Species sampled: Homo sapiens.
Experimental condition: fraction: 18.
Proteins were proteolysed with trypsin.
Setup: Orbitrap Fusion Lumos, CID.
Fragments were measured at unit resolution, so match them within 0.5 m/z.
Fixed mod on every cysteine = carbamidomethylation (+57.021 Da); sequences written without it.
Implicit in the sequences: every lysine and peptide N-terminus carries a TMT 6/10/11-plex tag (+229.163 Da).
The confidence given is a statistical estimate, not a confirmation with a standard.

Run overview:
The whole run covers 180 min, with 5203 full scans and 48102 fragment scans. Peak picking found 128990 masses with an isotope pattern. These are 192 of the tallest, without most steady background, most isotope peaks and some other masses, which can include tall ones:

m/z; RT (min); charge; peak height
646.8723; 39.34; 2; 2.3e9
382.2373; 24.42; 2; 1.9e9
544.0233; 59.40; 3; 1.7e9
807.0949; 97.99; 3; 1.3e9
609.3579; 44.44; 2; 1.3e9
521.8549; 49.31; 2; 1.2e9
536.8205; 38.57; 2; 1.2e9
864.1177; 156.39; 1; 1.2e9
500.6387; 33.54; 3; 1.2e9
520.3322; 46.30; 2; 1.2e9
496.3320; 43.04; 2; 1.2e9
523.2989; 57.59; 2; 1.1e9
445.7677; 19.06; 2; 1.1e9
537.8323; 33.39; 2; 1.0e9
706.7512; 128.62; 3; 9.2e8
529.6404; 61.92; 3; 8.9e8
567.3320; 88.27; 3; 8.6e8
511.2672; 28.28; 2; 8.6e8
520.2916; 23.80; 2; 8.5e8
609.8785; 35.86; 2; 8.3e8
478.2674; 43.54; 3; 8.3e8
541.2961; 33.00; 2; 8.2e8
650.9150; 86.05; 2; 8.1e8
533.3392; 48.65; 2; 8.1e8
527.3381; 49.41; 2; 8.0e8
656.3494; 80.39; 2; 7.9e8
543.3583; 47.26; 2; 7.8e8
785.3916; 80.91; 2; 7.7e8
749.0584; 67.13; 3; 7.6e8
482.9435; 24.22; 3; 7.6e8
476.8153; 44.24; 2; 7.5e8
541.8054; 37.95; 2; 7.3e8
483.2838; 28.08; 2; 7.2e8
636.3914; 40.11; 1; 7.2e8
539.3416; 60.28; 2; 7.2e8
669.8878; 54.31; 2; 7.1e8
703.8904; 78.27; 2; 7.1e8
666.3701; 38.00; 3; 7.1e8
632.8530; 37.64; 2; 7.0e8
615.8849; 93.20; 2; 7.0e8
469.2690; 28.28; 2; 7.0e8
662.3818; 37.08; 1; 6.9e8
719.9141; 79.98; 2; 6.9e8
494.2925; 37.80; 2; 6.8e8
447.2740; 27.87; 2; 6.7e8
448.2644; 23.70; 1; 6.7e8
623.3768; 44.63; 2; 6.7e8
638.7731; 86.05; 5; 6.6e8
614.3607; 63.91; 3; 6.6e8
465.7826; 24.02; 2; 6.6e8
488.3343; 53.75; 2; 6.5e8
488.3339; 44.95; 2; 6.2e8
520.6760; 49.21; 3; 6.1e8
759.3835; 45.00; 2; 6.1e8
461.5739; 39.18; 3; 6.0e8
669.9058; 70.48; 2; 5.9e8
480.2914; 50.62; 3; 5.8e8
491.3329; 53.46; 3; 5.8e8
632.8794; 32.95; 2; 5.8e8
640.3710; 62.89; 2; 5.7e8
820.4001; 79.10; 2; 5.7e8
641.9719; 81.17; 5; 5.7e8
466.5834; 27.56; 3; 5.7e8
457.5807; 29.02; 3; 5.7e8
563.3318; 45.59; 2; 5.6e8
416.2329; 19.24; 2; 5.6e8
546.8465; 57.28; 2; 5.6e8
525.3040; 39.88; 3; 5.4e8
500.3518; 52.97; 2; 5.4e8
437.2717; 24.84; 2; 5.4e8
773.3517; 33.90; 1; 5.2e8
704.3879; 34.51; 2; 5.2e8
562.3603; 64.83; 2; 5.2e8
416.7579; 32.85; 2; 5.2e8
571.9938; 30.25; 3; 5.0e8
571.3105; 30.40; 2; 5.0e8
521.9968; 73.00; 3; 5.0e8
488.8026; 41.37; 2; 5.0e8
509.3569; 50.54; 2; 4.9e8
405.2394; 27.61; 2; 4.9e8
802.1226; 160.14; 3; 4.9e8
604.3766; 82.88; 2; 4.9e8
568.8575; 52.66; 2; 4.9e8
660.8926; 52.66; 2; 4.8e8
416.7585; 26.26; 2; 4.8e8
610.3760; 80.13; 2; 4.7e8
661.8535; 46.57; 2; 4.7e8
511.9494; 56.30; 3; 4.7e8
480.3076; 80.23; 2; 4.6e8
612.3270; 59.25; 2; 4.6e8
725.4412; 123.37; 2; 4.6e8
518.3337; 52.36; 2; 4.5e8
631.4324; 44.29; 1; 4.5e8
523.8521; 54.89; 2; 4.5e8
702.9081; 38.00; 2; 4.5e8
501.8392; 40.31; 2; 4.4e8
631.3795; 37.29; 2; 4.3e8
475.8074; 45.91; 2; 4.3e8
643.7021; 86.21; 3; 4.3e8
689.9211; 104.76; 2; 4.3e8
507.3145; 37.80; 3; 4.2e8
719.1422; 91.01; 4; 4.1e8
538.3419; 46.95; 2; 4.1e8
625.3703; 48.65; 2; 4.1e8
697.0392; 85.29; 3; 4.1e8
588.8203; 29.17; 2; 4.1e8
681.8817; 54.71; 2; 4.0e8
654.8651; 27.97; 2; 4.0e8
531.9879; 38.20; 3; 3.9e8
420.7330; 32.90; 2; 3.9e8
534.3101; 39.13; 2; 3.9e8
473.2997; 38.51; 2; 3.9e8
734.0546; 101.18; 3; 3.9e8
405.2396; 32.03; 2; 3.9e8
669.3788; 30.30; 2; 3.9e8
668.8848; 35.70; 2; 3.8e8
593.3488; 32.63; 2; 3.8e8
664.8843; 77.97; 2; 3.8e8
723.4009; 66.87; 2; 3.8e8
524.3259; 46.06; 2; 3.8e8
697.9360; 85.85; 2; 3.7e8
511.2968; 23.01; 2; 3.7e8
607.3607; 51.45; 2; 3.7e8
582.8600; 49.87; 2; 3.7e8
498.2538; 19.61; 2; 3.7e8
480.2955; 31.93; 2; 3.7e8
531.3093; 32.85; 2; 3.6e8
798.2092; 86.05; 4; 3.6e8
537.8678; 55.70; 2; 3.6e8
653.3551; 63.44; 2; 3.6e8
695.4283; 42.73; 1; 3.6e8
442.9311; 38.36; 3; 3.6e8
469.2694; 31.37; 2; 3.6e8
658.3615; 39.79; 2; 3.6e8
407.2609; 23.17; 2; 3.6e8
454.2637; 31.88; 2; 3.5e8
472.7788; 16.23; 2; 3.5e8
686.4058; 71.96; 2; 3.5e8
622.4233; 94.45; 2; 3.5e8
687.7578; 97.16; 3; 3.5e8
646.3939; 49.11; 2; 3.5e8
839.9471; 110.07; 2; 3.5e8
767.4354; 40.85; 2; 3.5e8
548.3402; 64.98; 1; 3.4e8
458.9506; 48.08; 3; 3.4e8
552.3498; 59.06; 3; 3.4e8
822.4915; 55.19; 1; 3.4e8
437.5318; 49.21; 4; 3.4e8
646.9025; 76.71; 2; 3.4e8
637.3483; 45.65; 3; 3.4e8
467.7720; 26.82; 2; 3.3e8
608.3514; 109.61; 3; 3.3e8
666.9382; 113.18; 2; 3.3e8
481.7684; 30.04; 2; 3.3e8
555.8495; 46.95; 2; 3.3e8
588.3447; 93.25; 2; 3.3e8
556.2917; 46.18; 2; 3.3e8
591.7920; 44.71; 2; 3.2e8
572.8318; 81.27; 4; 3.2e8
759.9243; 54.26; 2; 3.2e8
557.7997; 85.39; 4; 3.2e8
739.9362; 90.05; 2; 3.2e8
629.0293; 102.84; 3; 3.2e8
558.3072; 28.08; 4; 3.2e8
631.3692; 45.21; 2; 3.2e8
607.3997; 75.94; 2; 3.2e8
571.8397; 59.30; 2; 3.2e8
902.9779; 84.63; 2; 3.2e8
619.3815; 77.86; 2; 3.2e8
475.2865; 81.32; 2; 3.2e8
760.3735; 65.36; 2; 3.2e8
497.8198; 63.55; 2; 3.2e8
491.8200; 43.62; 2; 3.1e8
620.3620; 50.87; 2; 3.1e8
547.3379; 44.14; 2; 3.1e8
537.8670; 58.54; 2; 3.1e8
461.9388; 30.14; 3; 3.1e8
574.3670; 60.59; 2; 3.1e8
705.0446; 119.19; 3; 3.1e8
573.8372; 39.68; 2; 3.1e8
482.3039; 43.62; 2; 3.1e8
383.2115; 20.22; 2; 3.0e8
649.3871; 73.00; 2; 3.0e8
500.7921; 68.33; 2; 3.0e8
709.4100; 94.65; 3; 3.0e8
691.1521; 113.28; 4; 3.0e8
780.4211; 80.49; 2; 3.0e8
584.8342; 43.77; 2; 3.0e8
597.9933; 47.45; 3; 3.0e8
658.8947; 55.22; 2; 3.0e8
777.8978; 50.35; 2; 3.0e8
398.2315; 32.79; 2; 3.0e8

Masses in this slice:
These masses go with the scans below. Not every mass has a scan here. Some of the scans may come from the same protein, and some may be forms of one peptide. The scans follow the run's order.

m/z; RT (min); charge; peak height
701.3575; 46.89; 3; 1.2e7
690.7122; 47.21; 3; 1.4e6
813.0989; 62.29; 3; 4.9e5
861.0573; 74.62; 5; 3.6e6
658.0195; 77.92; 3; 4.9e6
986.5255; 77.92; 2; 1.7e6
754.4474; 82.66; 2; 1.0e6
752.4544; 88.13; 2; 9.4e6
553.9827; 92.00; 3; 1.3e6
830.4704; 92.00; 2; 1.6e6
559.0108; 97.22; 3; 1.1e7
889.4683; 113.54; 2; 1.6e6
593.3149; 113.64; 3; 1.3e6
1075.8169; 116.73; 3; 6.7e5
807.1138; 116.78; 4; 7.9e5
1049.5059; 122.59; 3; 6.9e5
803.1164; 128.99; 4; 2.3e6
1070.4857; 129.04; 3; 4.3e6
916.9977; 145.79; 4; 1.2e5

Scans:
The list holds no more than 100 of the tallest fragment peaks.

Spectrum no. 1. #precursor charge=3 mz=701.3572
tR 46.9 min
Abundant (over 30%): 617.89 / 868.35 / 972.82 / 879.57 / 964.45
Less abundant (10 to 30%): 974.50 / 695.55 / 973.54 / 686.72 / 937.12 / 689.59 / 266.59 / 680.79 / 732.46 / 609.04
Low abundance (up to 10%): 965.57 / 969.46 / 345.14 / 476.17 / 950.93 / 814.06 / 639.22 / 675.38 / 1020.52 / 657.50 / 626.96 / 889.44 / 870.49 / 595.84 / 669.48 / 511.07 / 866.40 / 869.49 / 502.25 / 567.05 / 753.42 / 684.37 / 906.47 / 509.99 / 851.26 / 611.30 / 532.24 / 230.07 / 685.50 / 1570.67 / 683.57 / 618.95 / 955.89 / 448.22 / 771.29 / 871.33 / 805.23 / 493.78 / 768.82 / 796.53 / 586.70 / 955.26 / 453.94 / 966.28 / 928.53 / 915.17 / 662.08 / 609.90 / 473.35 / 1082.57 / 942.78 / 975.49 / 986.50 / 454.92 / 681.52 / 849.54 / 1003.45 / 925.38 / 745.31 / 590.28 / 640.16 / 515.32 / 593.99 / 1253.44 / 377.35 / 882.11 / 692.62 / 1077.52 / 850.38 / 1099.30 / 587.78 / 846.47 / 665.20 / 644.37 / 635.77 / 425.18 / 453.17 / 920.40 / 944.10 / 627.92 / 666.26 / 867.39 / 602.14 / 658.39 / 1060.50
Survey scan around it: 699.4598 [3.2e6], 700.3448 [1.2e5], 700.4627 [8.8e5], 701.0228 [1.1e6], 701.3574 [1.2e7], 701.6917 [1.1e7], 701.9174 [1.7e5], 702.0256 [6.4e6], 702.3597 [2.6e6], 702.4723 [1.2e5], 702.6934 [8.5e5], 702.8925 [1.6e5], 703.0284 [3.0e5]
Suggested sequence: DMYNDTLNGSTEKR (confidence 0.99)
Protein: KH domain-containing RNA-binding protein QKI (QKI, Q96PU8)
Ion assignments: y9^2+ 617.89; b5 868.35; y13^2+ 879.57; b13^2+ 964.45; precursor-H2O^3+ 695.55; y2^2+ 266.59; y11^2+ 732.46; y9-H2O^2+ 609.04; b6 969.46; b1 345.14; b2 476.17; y12^2+ 814.06; b3 639.22; y10^2+ 675.38; y7 1020.52; y6-NH3 889.44; b5 isotope 869.49; b4 753.42; y6 906.47; b5-NH3 851.26; a3 611.30; y2 532.24; b12 1570.67; a2 448.22; b7 1082.57; y5 849.54; b3 isotope 640.16

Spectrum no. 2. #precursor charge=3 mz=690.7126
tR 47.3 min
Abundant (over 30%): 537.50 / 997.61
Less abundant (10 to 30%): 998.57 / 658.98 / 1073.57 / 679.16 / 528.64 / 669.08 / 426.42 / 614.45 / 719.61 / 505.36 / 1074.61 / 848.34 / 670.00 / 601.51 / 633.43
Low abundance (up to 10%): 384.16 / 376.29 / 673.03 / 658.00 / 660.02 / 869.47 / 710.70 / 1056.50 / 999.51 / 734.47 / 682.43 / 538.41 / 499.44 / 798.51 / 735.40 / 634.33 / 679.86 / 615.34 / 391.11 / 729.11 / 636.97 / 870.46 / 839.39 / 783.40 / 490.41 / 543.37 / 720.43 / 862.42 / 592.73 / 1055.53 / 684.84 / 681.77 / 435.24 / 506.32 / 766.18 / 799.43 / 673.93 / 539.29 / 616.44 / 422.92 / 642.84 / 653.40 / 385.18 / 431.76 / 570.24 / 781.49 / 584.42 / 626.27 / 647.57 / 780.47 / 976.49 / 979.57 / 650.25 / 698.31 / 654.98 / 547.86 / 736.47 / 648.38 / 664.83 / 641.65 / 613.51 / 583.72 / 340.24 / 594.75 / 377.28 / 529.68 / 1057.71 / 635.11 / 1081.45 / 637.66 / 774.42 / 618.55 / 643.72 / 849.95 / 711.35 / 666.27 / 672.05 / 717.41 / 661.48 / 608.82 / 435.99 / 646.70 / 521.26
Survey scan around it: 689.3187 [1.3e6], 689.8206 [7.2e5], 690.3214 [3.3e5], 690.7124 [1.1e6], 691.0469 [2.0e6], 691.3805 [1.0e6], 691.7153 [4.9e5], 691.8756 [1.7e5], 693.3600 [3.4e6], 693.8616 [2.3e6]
Suggested sequence: LAEAPSAQPNQTQEK (confidence 0.99)
Protein: Zinc finger homeobox protein 3 (ZFHX3, Q15911)
Ion assignments: y7^2+ 537.50; b8 997.61; b8 isotope 998.57; y7 1073.57; b11^2+ 669.08; b7-H2O^2+ 426.42; b4 614.45; b12^2+ 719.61; y2 505.36; y7 isotope 1074.61; b14^2+ 848.34; y8^2+ 601.51; y3 633.43; y1 376.29; b7 869.47; y4 734.47; b8^2+ 499.44; b6 798.51; y3 isotope 634.33; y11^2+ 729.11; y9^2+ 636.97; b7 isotope 870.46; b3 543.37; y5 862.42; b7^2+ 435.24; y2 isotope 506.32; b6 isotope 799.43; y1 isotope 377.28

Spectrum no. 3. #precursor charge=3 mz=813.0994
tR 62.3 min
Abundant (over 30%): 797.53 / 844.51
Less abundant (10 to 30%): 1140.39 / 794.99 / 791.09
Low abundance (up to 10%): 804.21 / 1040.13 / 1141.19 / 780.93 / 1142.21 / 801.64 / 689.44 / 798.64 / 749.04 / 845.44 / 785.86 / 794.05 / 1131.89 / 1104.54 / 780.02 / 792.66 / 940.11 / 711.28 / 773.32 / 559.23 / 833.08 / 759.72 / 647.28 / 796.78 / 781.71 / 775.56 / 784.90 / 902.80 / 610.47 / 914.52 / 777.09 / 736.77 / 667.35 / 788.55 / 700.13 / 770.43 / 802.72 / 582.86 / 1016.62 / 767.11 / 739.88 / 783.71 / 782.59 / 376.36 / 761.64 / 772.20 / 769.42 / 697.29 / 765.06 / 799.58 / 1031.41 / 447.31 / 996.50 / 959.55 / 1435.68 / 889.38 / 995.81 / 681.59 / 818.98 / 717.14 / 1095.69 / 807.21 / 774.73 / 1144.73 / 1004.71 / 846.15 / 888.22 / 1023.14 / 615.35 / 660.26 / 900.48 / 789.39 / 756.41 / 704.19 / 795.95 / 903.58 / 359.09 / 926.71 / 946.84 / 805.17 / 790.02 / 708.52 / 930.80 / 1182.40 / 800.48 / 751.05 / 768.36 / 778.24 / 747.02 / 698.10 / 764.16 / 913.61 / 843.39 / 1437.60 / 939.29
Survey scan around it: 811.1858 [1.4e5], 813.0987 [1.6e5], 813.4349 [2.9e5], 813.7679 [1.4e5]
Suggested sequence: EAETFKEQGN[Deamidated]AYYAK (confidence 0.95)
Protein: DnaJ homolog subfamily C member 7 (DNAJC7, Q99615)
Ion assignments: b10^2+ 797.53; y5 844.51; y14^2+ 1040.13; y5 isotope 845.44; y12^2+ 940.11; y4 773.32; b3 559.23; b11^2+ 833.08; b7^2+ 647.28; y3 610.47; b12^2+ 914.52; y7 1016.62; b9^2+ 739.88; y1 376.36; y2 447.31; y6 959.55

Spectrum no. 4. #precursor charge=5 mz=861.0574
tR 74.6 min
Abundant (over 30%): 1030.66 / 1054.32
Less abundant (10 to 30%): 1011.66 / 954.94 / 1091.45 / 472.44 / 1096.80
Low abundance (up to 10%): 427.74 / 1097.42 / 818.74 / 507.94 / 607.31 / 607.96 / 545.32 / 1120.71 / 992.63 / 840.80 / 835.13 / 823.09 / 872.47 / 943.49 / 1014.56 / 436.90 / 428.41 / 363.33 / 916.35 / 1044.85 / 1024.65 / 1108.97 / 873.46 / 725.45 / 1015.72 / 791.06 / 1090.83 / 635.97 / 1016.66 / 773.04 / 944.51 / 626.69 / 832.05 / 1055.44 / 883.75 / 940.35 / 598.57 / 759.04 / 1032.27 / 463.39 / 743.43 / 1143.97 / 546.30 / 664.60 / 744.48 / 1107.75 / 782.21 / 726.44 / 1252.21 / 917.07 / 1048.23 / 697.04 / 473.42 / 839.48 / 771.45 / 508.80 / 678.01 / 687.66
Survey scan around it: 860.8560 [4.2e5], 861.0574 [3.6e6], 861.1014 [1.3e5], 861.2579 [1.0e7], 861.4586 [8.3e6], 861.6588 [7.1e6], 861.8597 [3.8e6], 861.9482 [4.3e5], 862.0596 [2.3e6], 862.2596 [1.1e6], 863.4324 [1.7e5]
Suggested sequence: TVDPTEAAQAGGLDEDGKGPEQNPAEHKPSVIVTR (confidence 0.99)
Protein: Mitotic deacetylase-associated SANT domain protein (MIDEAS, Q6PJG2)
Ion assignments: y25^3+ 1030.66; y26^3+ 1054.32; y24^3+ 1011.66; y22^3+ 954.94; b7^2+ 472.44; y27^3+ 1096.80; b8^2+ 507.94; b3 545.32; b6 872.47; b7 943.49; b8 1014.56; y17^2+ 1044.85; b6 isotope 873.46; b5-H2O 725.45; b8 isotope 1015.72; b7 isotope 944.51; b3 isotope 546.30; b5-H2O isotope 726.44

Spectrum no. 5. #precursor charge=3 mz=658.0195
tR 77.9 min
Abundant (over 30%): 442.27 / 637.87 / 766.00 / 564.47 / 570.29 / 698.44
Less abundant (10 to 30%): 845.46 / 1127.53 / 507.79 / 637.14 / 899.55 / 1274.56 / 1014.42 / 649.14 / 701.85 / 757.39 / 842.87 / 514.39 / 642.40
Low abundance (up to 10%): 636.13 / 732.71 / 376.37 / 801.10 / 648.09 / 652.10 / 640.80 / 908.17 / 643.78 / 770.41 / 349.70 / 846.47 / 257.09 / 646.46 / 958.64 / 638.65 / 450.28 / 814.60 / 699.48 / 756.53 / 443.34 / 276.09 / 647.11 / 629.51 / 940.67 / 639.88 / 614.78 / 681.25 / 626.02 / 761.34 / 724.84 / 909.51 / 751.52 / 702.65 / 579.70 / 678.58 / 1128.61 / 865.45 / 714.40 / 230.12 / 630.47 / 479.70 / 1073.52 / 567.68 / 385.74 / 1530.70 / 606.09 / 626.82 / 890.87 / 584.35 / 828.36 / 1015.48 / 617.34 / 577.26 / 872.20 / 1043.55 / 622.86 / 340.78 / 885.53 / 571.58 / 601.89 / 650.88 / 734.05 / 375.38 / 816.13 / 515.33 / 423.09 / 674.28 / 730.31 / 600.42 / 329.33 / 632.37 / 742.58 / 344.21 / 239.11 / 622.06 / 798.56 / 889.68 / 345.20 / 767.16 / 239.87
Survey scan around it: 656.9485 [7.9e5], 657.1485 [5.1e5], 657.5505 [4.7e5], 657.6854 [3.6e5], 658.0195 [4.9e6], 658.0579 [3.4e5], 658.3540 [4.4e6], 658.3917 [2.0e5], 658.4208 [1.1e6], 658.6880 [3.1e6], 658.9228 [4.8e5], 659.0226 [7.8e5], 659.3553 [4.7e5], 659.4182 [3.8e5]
Suggested sequence: NAVQQEDLFQQPGLR (confidence 0.99)
Protein: Type II inositol 1,4,5-trisphosphate 5-phosphatase (INPP5B, P32019)
Ion assignments: y4 442.27; b9^2+ 637.87; b11^2+ 766.00; b8^2+ 564.47; y5 570.29; y6 698.44; y7 845.46; b8 1127.53; b7^2+ 507.79; b6 or b14^2+ 899.55; b9 1274.56; b7 1014.42; b10^2+ 701.85; b13^2+ 842.87; b3 514.39; b4 642.40; precursor-H2O^3+ 652.10; b5 770.41; y7 isotope 846.47; y8 958.64; y6 isotope 699.48; y4 isotope 443.34; b8 isotope 1128.61; y9 1073.52; b11 1530.70; b7 isotope 1015.48; y10^2+ 601.89; b3 isotope 515.33; b1 344.21

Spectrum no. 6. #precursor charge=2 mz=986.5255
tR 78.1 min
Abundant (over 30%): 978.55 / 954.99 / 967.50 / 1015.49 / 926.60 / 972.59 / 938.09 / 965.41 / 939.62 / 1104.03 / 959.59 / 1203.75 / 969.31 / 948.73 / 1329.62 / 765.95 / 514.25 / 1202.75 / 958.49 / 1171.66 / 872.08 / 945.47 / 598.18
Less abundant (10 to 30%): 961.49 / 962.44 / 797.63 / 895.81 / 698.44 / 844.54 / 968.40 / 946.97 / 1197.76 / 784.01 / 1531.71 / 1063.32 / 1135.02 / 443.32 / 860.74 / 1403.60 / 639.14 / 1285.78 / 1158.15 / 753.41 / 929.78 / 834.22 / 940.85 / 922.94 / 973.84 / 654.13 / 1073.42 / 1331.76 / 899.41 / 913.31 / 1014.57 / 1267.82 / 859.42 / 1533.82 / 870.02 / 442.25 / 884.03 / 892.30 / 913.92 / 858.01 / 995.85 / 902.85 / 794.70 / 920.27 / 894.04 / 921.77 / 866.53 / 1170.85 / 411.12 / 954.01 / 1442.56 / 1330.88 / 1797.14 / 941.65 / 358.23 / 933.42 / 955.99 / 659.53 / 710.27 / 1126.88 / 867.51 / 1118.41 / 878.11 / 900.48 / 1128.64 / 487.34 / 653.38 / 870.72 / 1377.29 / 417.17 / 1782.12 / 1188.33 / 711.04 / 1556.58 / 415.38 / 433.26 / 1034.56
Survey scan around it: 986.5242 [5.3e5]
Same neutral mass as scan 5, in a different charge state and at about the same time. Shared peaks include scan 5's b3, b7, y4, y6, y8 and y9.
Suggested sequence: NAVQQEDLFQQPGLR (confidence 0.90)
Protein: Type II inositol 1,4,5-trisphosphate 5-phosphatase (INPP5B, P32019)
Ion assignments: b3 514.25; y10 1202.75; y8 958.49; y6 698.44; b5-NH3 753.41; y9 1073.42; b6 899.41; b7 1014.57; y4 442.25; b6 isotope 900.48; b2 415.38

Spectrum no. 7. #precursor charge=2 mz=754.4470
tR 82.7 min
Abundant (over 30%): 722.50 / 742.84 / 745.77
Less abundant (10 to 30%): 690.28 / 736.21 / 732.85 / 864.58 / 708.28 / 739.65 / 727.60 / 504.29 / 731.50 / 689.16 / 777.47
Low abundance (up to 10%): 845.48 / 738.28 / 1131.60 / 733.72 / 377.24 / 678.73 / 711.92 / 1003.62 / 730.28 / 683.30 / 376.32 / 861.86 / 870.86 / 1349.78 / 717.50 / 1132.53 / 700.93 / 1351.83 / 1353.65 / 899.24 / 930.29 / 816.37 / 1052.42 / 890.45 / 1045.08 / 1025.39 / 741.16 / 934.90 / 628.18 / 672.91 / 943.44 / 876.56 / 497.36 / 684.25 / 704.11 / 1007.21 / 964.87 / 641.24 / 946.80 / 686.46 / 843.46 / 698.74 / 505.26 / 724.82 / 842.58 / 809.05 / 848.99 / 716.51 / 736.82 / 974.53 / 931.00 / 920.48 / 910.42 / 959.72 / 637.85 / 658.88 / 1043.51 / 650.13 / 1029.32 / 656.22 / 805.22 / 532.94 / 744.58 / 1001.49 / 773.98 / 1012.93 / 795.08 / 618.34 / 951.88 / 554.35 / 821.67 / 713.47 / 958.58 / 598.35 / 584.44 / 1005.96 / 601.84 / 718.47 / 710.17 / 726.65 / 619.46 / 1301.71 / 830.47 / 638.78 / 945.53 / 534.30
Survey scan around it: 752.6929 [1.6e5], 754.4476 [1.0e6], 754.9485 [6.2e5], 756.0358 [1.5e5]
Suggested sequence: FQIINEASK (confidence 0.90)
Protein: Neutral alpha-glucosidase C (GANC, Q8TET4)
Ion assignments: precursor-H2O^2+ 745.77; b4 731.50; y5 777.47; b5 845.48; y8 1131.60; b1 377.24; y7 1003.62; y1 376.32; y6 890.45; b6 974.53; b3 618.34; b4-H2O 713.47; y3 534.30

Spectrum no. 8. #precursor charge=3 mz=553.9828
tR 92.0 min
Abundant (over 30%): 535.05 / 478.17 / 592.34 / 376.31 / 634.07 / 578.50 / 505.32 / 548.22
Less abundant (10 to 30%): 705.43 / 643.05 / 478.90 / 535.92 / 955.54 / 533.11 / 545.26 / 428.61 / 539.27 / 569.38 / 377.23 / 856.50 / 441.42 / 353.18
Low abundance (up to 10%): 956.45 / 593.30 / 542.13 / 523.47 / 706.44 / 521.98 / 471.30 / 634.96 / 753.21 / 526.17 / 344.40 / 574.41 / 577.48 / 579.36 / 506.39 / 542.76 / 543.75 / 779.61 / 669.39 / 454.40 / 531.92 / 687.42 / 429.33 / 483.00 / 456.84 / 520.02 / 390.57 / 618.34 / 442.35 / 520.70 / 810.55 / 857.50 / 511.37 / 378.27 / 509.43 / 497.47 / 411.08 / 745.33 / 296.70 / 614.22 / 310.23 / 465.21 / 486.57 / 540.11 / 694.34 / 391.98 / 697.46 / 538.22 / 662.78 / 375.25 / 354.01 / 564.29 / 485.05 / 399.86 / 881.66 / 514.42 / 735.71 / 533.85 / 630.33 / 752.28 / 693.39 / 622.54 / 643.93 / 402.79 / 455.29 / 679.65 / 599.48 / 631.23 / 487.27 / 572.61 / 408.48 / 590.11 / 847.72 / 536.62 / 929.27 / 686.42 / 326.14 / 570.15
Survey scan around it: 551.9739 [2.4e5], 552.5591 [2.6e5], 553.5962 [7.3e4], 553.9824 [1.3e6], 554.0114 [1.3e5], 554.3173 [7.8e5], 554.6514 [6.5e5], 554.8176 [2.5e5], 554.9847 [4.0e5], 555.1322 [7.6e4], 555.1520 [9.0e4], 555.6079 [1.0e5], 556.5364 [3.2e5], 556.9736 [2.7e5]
Suggested sequence: SYVNYVLSEK (confidence 0.99)
Protein: Telomeric repeat-binding factor 1 (TERF1, P54274)
Ion assignments: b7^2+ 535.05; b6^2+ 478.17; y3 592.34; y1 376.31; b9-H2O^2+ 634.07; b8^2+ 578.50; y2 505.32; precursor-H2O^3+ 548.22; y4 705.43; b9^2+ 643.05; b6 955.54; b5^2+ 428.61; b8-H2O^2+ 569.38; y1 isotope 377.23; b5 856.50; y4^2+ 353.18; b6 isotope 956.45; y3 isotope 593.30; y4 isotope 706.44; y2 isotope 506.39; b5 isotope 857.50; b4 693.39

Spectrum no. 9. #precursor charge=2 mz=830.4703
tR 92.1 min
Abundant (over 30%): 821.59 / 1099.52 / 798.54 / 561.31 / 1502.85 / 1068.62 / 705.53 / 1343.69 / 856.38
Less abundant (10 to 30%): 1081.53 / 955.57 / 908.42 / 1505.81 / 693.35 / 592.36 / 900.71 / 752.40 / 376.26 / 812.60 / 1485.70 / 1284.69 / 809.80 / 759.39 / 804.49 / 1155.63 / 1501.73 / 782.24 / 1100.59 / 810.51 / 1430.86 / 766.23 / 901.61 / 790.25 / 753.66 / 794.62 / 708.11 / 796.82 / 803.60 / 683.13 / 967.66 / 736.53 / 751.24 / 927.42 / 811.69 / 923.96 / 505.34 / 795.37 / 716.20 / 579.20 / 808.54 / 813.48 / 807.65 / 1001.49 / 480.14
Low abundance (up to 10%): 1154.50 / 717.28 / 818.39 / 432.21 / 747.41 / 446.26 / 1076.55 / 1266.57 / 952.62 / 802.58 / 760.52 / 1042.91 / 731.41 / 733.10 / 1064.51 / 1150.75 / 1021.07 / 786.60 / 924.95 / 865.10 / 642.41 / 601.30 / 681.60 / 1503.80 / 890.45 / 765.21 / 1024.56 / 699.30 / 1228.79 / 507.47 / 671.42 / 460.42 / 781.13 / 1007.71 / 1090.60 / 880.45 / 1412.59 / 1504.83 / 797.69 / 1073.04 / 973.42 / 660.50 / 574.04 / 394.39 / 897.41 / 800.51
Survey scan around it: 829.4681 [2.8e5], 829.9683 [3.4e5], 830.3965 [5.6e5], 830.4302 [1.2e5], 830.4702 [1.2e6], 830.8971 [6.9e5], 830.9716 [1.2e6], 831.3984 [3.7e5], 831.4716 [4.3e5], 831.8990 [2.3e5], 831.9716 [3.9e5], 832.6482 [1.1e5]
The same neutral mass as scan 8, in a different charge state and at about the same time. Recurring here: scan 8's b4, b5, b6, y1, y2, y3 and y4.
Suggested sequence: SYVNYVLSEK (confidence 0.99)
Protein: Telomeric repeat-binding factor 1 (TERF1, P54274)
Ion assignments: precursor-H2O^2+ 821.59; b3-H2O 561.31; b7 1068.62; y4 705.53; y9 1343.69; b5 856.38; y7 1081.53; b6 955.57; b4 693.35; y3 592.36; y1 376.26; b9 1284.69; y5 804.49; b8 1155.63; y6 967.66; y2 505.34; b3 579.20; b2 480.14; b9-H2O 1266.57

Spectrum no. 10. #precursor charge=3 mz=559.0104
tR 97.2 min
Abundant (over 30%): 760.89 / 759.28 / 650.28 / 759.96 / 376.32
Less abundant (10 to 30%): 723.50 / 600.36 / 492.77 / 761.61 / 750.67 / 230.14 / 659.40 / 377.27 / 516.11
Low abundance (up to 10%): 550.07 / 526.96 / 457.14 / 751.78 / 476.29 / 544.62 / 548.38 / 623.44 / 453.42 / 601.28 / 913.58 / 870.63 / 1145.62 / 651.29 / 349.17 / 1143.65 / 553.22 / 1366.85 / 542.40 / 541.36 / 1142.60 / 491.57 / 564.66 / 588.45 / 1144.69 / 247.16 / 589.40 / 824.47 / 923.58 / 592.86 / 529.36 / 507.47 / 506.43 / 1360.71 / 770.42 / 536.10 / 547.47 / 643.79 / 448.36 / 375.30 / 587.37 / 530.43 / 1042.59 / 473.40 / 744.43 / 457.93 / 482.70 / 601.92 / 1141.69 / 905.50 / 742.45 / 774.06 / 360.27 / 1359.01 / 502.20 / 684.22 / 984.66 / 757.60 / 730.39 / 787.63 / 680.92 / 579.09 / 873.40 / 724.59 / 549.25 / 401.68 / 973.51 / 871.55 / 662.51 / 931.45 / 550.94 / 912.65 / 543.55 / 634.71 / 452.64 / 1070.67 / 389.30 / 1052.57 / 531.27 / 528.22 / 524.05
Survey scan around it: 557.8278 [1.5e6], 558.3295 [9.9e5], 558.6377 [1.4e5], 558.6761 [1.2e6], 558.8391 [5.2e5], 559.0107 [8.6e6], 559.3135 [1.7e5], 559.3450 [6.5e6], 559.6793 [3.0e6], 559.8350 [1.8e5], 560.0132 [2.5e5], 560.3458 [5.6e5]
Suggested sequence: FVFFKGDK (confidence 0.99)
Protein: Matrix metalloproteinase-14 (MMP14, P50281) (or a close relative)
Ion assignments: y7^2+ or b7^2+ 650.28; y1 376.32; y6^2+ 600.36; y5^2+ 526.96; b2 476.29; y3 548.38; b3 623.44; y4^2+ 453.42; precursor-H2O^3+ 553.22; b5^2+ 564.66; b6^2+ 592.86; y3 isotope 549.25

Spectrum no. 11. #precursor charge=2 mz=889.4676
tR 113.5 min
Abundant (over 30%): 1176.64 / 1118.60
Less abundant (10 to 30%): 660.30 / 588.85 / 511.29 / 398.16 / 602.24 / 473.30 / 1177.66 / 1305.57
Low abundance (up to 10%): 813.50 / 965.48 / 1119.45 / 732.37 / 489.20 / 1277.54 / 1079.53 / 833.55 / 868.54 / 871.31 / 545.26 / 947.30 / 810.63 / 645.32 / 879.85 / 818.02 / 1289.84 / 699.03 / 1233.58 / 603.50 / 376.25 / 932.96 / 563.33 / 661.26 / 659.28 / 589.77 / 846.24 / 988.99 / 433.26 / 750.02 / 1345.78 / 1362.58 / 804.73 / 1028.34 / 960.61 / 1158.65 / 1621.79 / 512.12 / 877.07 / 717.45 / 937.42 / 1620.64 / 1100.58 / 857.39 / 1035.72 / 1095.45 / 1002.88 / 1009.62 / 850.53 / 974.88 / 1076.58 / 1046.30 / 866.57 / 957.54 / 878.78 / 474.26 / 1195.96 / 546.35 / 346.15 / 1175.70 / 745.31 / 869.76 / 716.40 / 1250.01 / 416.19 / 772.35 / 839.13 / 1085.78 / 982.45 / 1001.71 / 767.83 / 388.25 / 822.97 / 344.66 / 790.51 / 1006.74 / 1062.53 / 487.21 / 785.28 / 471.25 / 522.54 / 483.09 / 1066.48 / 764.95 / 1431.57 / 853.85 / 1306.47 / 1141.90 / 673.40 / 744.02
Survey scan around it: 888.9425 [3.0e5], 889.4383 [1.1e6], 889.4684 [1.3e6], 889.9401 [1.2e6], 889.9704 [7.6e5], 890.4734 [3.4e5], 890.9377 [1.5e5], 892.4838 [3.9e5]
Suggested sequence: WEN[Deamidated]GTFPGWPK (confidence 0.99)
Protein: Splicing factor 3A subunit 3 (SF3A3, Q12874)
Ion assignments: y8 1118.60; b3 660.30; y2 473.30; b9 1305.57; y5 813.50; b6 965.48; a9 1277.54; b2 545.26; y9 1233.58; y1 376.25; b3 isotope 661.26; y3 659.28; y10 1362.58; y6 960.61; y2 isotope 474.26; b2 isotope 546.35; b9 isotope 1306.47

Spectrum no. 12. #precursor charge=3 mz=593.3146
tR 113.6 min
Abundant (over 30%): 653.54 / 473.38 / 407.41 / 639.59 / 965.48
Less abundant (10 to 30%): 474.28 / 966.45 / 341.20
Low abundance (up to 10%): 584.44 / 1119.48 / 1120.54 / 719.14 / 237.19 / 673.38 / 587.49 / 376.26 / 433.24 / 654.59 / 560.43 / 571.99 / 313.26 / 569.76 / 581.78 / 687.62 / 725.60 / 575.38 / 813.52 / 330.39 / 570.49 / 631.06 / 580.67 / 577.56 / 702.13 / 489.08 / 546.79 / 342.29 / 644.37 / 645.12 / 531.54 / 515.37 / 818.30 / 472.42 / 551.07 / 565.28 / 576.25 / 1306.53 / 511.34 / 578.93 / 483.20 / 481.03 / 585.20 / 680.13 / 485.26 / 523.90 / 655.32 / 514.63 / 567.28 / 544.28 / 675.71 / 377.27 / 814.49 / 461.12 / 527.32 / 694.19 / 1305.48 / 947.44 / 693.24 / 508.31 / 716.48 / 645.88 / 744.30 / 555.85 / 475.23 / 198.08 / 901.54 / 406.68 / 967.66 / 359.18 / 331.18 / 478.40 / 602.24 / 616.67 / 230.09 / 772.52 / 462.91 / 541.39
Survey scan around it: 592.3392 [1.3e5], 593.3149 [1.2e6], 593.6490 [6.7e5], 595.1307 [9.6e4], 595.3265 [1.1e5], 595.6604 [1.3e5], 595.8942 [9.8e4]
Same neutral mass as scan 11, in a different charge state and at about the same time. Recurring here: scan 11's b6, y1, y2 and y5.
Suggested sequence: WEN[Deamidated]GTFPGWPK (confidence 0.95)
Protein: Splicing factor 3A subunit 3 (SF3A3, Q12874)
Ion assignments: b9^2+ 653.54; y2 473.38; y5^2+ 407.41; b6 965.48; y2 isotope 474.28; b6 isotope 966.45; b8 1119.48; y2^2+ 237.19; precursor-H2O^3+ 587.49; y1 376.26; y5 813.52; y3^2+ 330.39; b10^2+ 702.13; b9-H2O^2+ 644.37; y7^2+ 531.54; y1 isotope 377.27; y5 isotope 814.49

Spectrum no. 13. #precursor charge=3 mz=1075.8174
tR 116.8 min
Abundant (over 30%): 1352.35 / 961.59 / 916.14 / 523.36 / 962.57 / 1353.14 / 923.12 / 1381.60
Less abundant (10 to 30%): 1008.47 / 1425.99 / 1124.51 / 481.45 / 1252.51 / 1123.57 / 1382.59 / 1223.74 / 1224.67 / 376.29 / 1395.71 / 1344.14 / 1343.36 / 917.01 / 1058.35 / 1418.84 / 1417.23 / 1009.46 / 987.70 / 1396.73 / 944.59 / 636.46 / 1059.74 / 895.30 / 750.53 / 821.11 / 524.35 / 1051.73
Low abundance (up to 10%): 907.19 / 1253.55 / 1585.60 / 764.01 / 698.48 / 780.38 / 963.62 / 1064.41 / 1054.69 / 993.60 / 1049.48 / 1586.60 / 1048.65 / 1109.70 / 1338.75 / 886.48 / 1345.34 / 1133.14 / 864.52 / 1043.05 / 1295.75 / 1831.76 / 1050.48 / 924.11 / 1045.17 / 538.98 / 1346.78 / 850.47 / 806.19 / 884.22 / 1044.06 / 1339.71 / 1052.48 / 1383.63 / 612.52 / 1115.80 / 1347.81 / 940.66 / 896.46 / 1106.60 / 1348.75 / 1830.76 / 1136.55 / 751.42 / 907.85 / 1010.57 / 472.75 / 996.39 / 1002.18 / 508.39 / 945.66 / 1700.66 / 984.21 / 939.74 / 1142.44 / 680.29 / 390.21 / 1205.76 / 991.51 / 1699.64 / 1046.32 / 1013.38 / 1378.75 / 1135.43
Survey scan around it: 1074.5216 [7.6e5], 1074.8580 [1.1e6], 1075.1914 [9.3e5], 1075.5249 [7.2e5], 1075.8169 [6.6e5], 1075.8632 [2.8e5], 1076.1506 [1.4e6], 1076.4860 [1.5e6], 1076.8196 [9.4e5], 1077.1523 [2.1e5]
Suggested sequence: YDSGQDLDEEGM[Oxidation]NMGDFDPNNIFK (confidence 0.98)
Protein: DnaJ homolog subfamily C member 7 (DNAJC7, Q99615)
Ion assignments: b22^2+ 1352.35; y6 961.59; b14^2+ 916.14; y2 523.36; y6 isotope 962.57; y14^2+ 923.12; b10 1381.60; b7 1008.47; b23^2+ 1425.99; y6^2+ 481.45; b9 1252.51; b8 1123.57; b10 isotope 1382.59; y8 or y19^2+ 1223.74; y1 376.29; y10 1395.71; b22-H2O^2+ 1343.36; y23^2+ 1417.23; b7 isotope 1009.46; y15^2+ 987.70; y10 isotope 1396.73; b15^2+ or y6-NH3 944.59; y3 636.46; b6 895.30; y4 750.53; y12^2+ 821.11; y2 isotope 524.35; b9 isotope 1253.55; b12 1585.60; y11^2+ 764.01; y10^2+ 698.48; b5 780.38; b12 isotope 1586.60; y17^2+ 1109.70; y9 1338.75; b18^2+ 1133.14; y5 864.52; y16-H2O^2+ 1043.05; b21^2+ 1295.75; b14 isotope 1831.76; y7^2+ 538.98; b13^2+ 850.47; y9 isotope 1339.71; y8^2+ 612.52; b6 isotope 896.46; b14 1830.76; y4 isotope 751.42; b2 508.39; b13 isotope 1700.66; y8-H2O 1205.76; b7-NH3 991.51; b13 1699.64; y10-NH3 1378.75

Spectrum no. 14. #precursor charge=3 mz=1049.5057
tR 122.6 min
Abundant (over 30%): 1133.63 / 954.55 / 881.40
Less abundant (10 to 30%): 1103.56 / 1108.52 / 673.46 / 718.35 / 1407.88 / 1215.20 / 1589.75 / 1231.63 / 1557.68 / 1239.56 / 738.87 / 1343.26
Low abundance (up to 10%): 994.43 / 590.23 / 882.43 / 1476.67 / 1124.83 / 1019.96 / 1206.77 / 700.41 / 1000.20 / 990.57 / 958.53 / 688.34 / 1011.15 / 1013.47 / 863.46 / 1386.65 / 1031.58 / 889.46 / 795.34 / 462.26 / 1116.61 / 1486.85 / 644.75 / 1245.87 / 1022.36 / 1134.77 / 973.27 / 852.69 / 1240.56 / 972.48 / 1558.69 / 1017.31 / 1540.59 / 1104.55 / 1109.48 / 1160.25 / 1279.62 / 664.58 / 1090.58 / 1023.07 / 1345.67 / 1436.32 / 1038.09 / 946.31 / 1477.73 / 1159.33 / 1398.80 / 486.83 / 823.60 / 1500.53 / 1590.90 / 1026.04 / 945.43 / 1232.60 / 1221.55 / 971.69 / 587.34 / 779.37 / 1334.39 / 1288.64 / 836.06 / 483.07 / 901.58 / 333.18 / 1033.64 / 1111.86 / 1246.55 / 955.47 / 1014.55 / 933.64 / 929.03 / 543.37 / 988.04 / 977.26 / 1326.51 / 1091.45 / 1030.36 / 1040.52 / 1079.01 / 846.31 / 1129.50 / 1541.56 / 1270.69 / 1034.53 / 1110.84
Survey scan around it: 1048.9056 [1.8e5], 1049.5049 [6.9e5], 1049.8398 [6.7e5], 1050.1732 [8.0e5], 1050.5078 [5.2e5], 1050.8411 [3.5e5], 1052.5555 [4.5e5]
Suggested sequence: MQAQSNTIQGGMIGNFMNIYQQEGTR (confidence 0.99)
Protein: Kidney mitochondrial carrier protein 1 (SLC25A30, Q5SVS4)
Ion assignments: b19^2+ 1133.63; b16^2+ 954.55; y7 881.40; b8 1103.56; y9 1108.52; b11^2+ 673.46; y6 718.35; b23^2+ 1407.88; b20^2+ 1215.20; b13 1589.75; b9 1231.63; y13 1557.68; y10 1239.56; b12^2+ 738.87; b22^2+ 1343.26; y8 994.43; y5 590.23; y7 isotope 882.43; b12 1476.67; b19-H2O^2+ 1124.83; b17^2+ 1019.96; b7 990.57; y17^2+ 958.53; b4 688.34; y11 1386.65; b6 889.46; b13^2+ 795.34; y4 462.26; y10 isotope 1240.56; b7-H2O 972.48; y13 isotope 1558.69; b8 isotope 1104.55; y9 isotope 1109.48; b11 1345.67; b13 isotope 1590.90; b9 isotope 1232.60; y13^2+ 779.37; b10 1288.64; y14^2+ 836.06; y15^2+ 901.58; y19^2+ 1079.01; y20^2+ 1129.50

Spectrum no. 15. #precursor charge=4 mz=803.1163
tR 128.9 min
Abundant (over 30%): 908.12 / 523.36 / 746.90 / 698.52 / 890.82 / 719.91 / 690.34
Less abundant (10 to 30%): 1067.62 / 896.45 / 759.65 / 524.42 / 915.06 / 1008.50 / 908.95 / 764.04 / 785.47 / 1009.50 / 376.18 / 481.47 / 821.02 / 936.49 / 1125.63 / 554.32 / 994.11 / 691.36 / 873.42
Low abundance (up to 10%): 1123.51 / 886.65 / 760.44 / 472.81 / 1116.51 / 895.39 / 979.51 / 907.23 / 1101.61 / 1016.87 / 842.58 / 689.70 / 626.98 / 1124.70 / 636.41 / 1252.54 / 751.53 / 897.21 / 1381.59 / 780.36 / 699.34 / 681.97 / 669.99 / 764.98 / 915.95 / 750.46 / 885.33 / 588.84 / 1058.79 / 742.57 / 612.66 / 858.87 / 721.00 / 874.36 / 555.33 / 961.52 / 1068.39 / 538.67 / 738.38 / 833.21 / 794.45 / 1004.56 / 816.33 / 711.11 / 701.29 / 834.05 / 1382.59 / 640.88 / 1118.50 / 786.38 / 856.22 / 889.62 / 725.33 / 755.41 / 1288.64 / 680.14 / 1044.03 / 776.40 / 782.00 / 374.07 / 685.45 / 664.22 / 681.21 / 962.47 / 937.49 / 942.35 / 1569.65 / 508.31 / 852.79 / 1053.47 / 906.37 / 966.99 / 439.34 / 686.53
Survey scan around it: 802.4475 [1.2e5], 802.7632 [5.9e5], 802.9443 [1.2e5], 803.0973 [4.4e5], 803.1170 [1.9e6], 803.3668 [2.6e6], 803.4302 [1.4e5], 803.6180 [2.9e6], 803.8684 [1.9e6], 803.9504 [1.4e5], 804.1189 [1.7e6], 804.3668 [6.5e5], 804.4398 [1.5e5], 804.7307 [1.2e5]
Compared with scan 13, this peptide measures about 15.99 Da lighter. The peaks in common include that scan's y2, y3, y4, y6, y6^2+, y10^2+, y11^2+ and y12^2+. Moved by the same mass, divided by the ion's charge: scan 13's b12 to 1569.65, b14^2+ to 908.12, y14^2+ to 915.06, y15^2+ to 979.51, y17^2+ to 1101.61.
Suggested sequence: YDSGQDLDEEGMNMGDFDPNNIFK (confidence 0.99)
Protein: DnaJ homolog subfamily C member 7 (DNAJC7, Q99615)
Ion assignments: b14^2+ 908.12; y2 523.36; y10^2+ 698.52; b11^2+ 719.91; b17^2+ 1067.62; y2 isotope 524.42; y14^2+ 915.06; b7 1008.50; y11^2+ 764.04; b12^2+ 785.47; b7 isotope 1009.50; y1 376.18; y6^2+ 481.47; y12^2+ 821.02; b15^2+ 936.49; b16^2+ 994.11; b8 1123.51; y13^2+ 886.65; b6 895.39; y15^2+ 979.51; y17^2+ 1101.61; b8 isotope 1124.70; y3 636.41; b9 1252.54; b10 1381.59; b5 780.36; y4 750.46; y6 961.52; b10 isotope 1382.59; y16^2+ 1044.03; y6 isotope 962.47; b12 1569.65; b2 508.31

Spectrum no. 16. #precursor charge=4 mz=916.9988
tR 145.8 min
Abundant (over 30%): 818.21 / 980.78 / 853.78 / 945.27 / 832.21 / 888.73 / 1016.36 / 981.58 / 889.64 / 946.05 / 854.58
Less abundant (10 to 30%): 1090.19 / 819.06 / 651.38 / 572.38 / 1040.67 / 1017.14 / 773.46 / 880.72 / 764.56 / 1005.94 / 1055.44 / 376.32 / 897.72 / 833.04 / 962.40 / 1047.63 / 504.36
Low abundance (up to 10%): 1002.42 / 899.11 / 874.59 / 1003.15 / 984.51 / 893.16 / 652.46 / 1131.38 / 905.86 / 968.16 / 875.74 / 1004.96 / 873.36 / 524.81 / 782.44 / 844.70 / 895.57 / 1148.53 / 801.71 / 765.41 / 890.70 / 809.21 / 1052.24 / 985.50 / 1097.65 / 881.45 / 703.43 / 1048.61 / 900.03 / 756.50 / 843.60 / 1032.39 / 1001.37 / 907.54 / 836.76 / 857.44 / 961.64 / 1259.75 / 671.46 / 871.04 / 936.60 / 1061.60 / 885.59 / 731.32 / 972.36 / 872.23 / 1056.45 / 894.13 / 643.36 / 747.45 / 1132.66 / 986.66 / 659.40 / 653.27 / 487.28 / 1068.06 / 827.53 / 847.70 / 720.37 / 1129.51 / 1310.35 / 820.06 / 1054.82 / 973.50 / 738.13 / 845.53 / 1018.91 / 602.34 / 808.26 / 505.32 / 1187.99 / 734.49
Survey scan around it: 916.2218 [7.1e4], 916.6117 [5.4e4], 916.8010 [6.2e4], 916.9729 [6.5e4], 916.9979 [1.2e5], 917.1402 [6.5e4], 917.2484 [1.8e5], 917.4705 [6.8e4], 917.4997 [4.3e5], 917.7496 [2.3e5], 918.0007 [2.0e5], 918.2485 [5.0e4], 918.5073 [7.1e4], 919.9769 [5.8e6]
Suggested sequence: EQGVLTGM[Oxidation]NETSAVIIAAPQNFTPSVIFQK (confidence 0.99)
Protein: AP-3 complex subunit beta-1 (AP3B1, O00203)
Ion assignments: y12^2+ 818.21; b17^2+ 980.78; y13^2+ 853.78; b16^2+ 945.27; b14^2+ 832.21; b15^2+ 888.73; b18^2+ 1016.36; y3 651.38; y4 764.56; y1 376.32; y7 1047.63; y2 504.36; y16^2+ 1002.42; y3 isotope 652.46; y4 isotope 765.41; y7 isotope 1048.61; b5 756.50; b6 857.44; b8 1061.60; b4 643.36; y2 isotope 505.32

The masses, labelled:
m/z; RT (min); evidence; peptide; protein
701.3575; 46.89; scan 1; DMYNDTLNGSTEKR; QKI
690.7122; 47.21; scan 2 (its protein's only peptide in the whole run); LAEAPSAQPNQTQEK; ZFHX3 (rests on one peptide)
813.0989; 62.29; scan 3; EAETFKEQGN[Deamidated]AYYAK; DNAJC7
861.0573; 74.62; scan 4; TVDPTEAAQAGGLDEDGKGPEQNPAEHKPSVIVTR; MIDEAS
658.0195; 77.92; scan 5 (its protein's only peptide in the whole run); NAVQQEDLFQQPGLR; INPP5B (rests on one peptide)
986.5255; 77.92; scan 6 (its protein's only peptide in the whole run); NAVQQEDLFQQPGLR; INPP5B (rests on one peptide)
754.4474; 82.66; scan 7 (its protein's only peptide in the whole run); FQIINEASK; GANC (rests on one peptide)
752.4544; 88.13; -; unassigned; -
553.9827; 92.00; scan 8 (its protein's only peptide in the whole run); SYVNYVLSEK; TERF1 (rests on one peptide)
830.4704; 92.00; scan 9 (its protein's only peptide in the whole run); SYVNYVLSEK; TERF1 (rests on one peptide)
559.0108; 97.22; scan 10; FVFFKGDK; MMP14 (or a close relative)
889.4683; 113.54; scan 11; WEN[Deamidated]GTFPGWPK; SF3A3
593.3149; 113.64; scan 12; WEN[Deamidated]GTFPGWPK; SF3A3
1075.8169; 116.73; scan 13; YDSGQDLDEEGM[Oxidation]NMGDFDPNNIFK; DNAJC7
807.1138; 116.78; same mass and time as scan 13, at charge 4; YDSGQDLDEEGM[Oxidation]NMGDFDPNNIFK; DNAJC7
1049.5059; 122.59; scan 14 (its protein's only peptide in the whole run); MQAQSNTIQGGMIGNFMNIYQQEGTR; SLC25A30 (rests on one peptide)
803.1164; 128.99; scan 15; YDSGQDLDEEGMNMGDFDPNNIFK; DNAJC7
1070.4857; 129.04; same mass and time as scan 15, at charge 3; YDSGQDLDEEGMNMGDFDPNNIFK; DNAJC7
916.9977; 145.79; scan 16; EQGVLTGM[Oxidation]NETSAVIIAAPQNFTPSVIFQK; AP3B1

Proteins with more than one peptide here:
- Scans 3, 13 and 15: 2 peptides of DnaJ homolog subfamily C member 7 (DNAJC7, Q99615). These scans cover residues 27-41 and 447-470 of its 494 residues.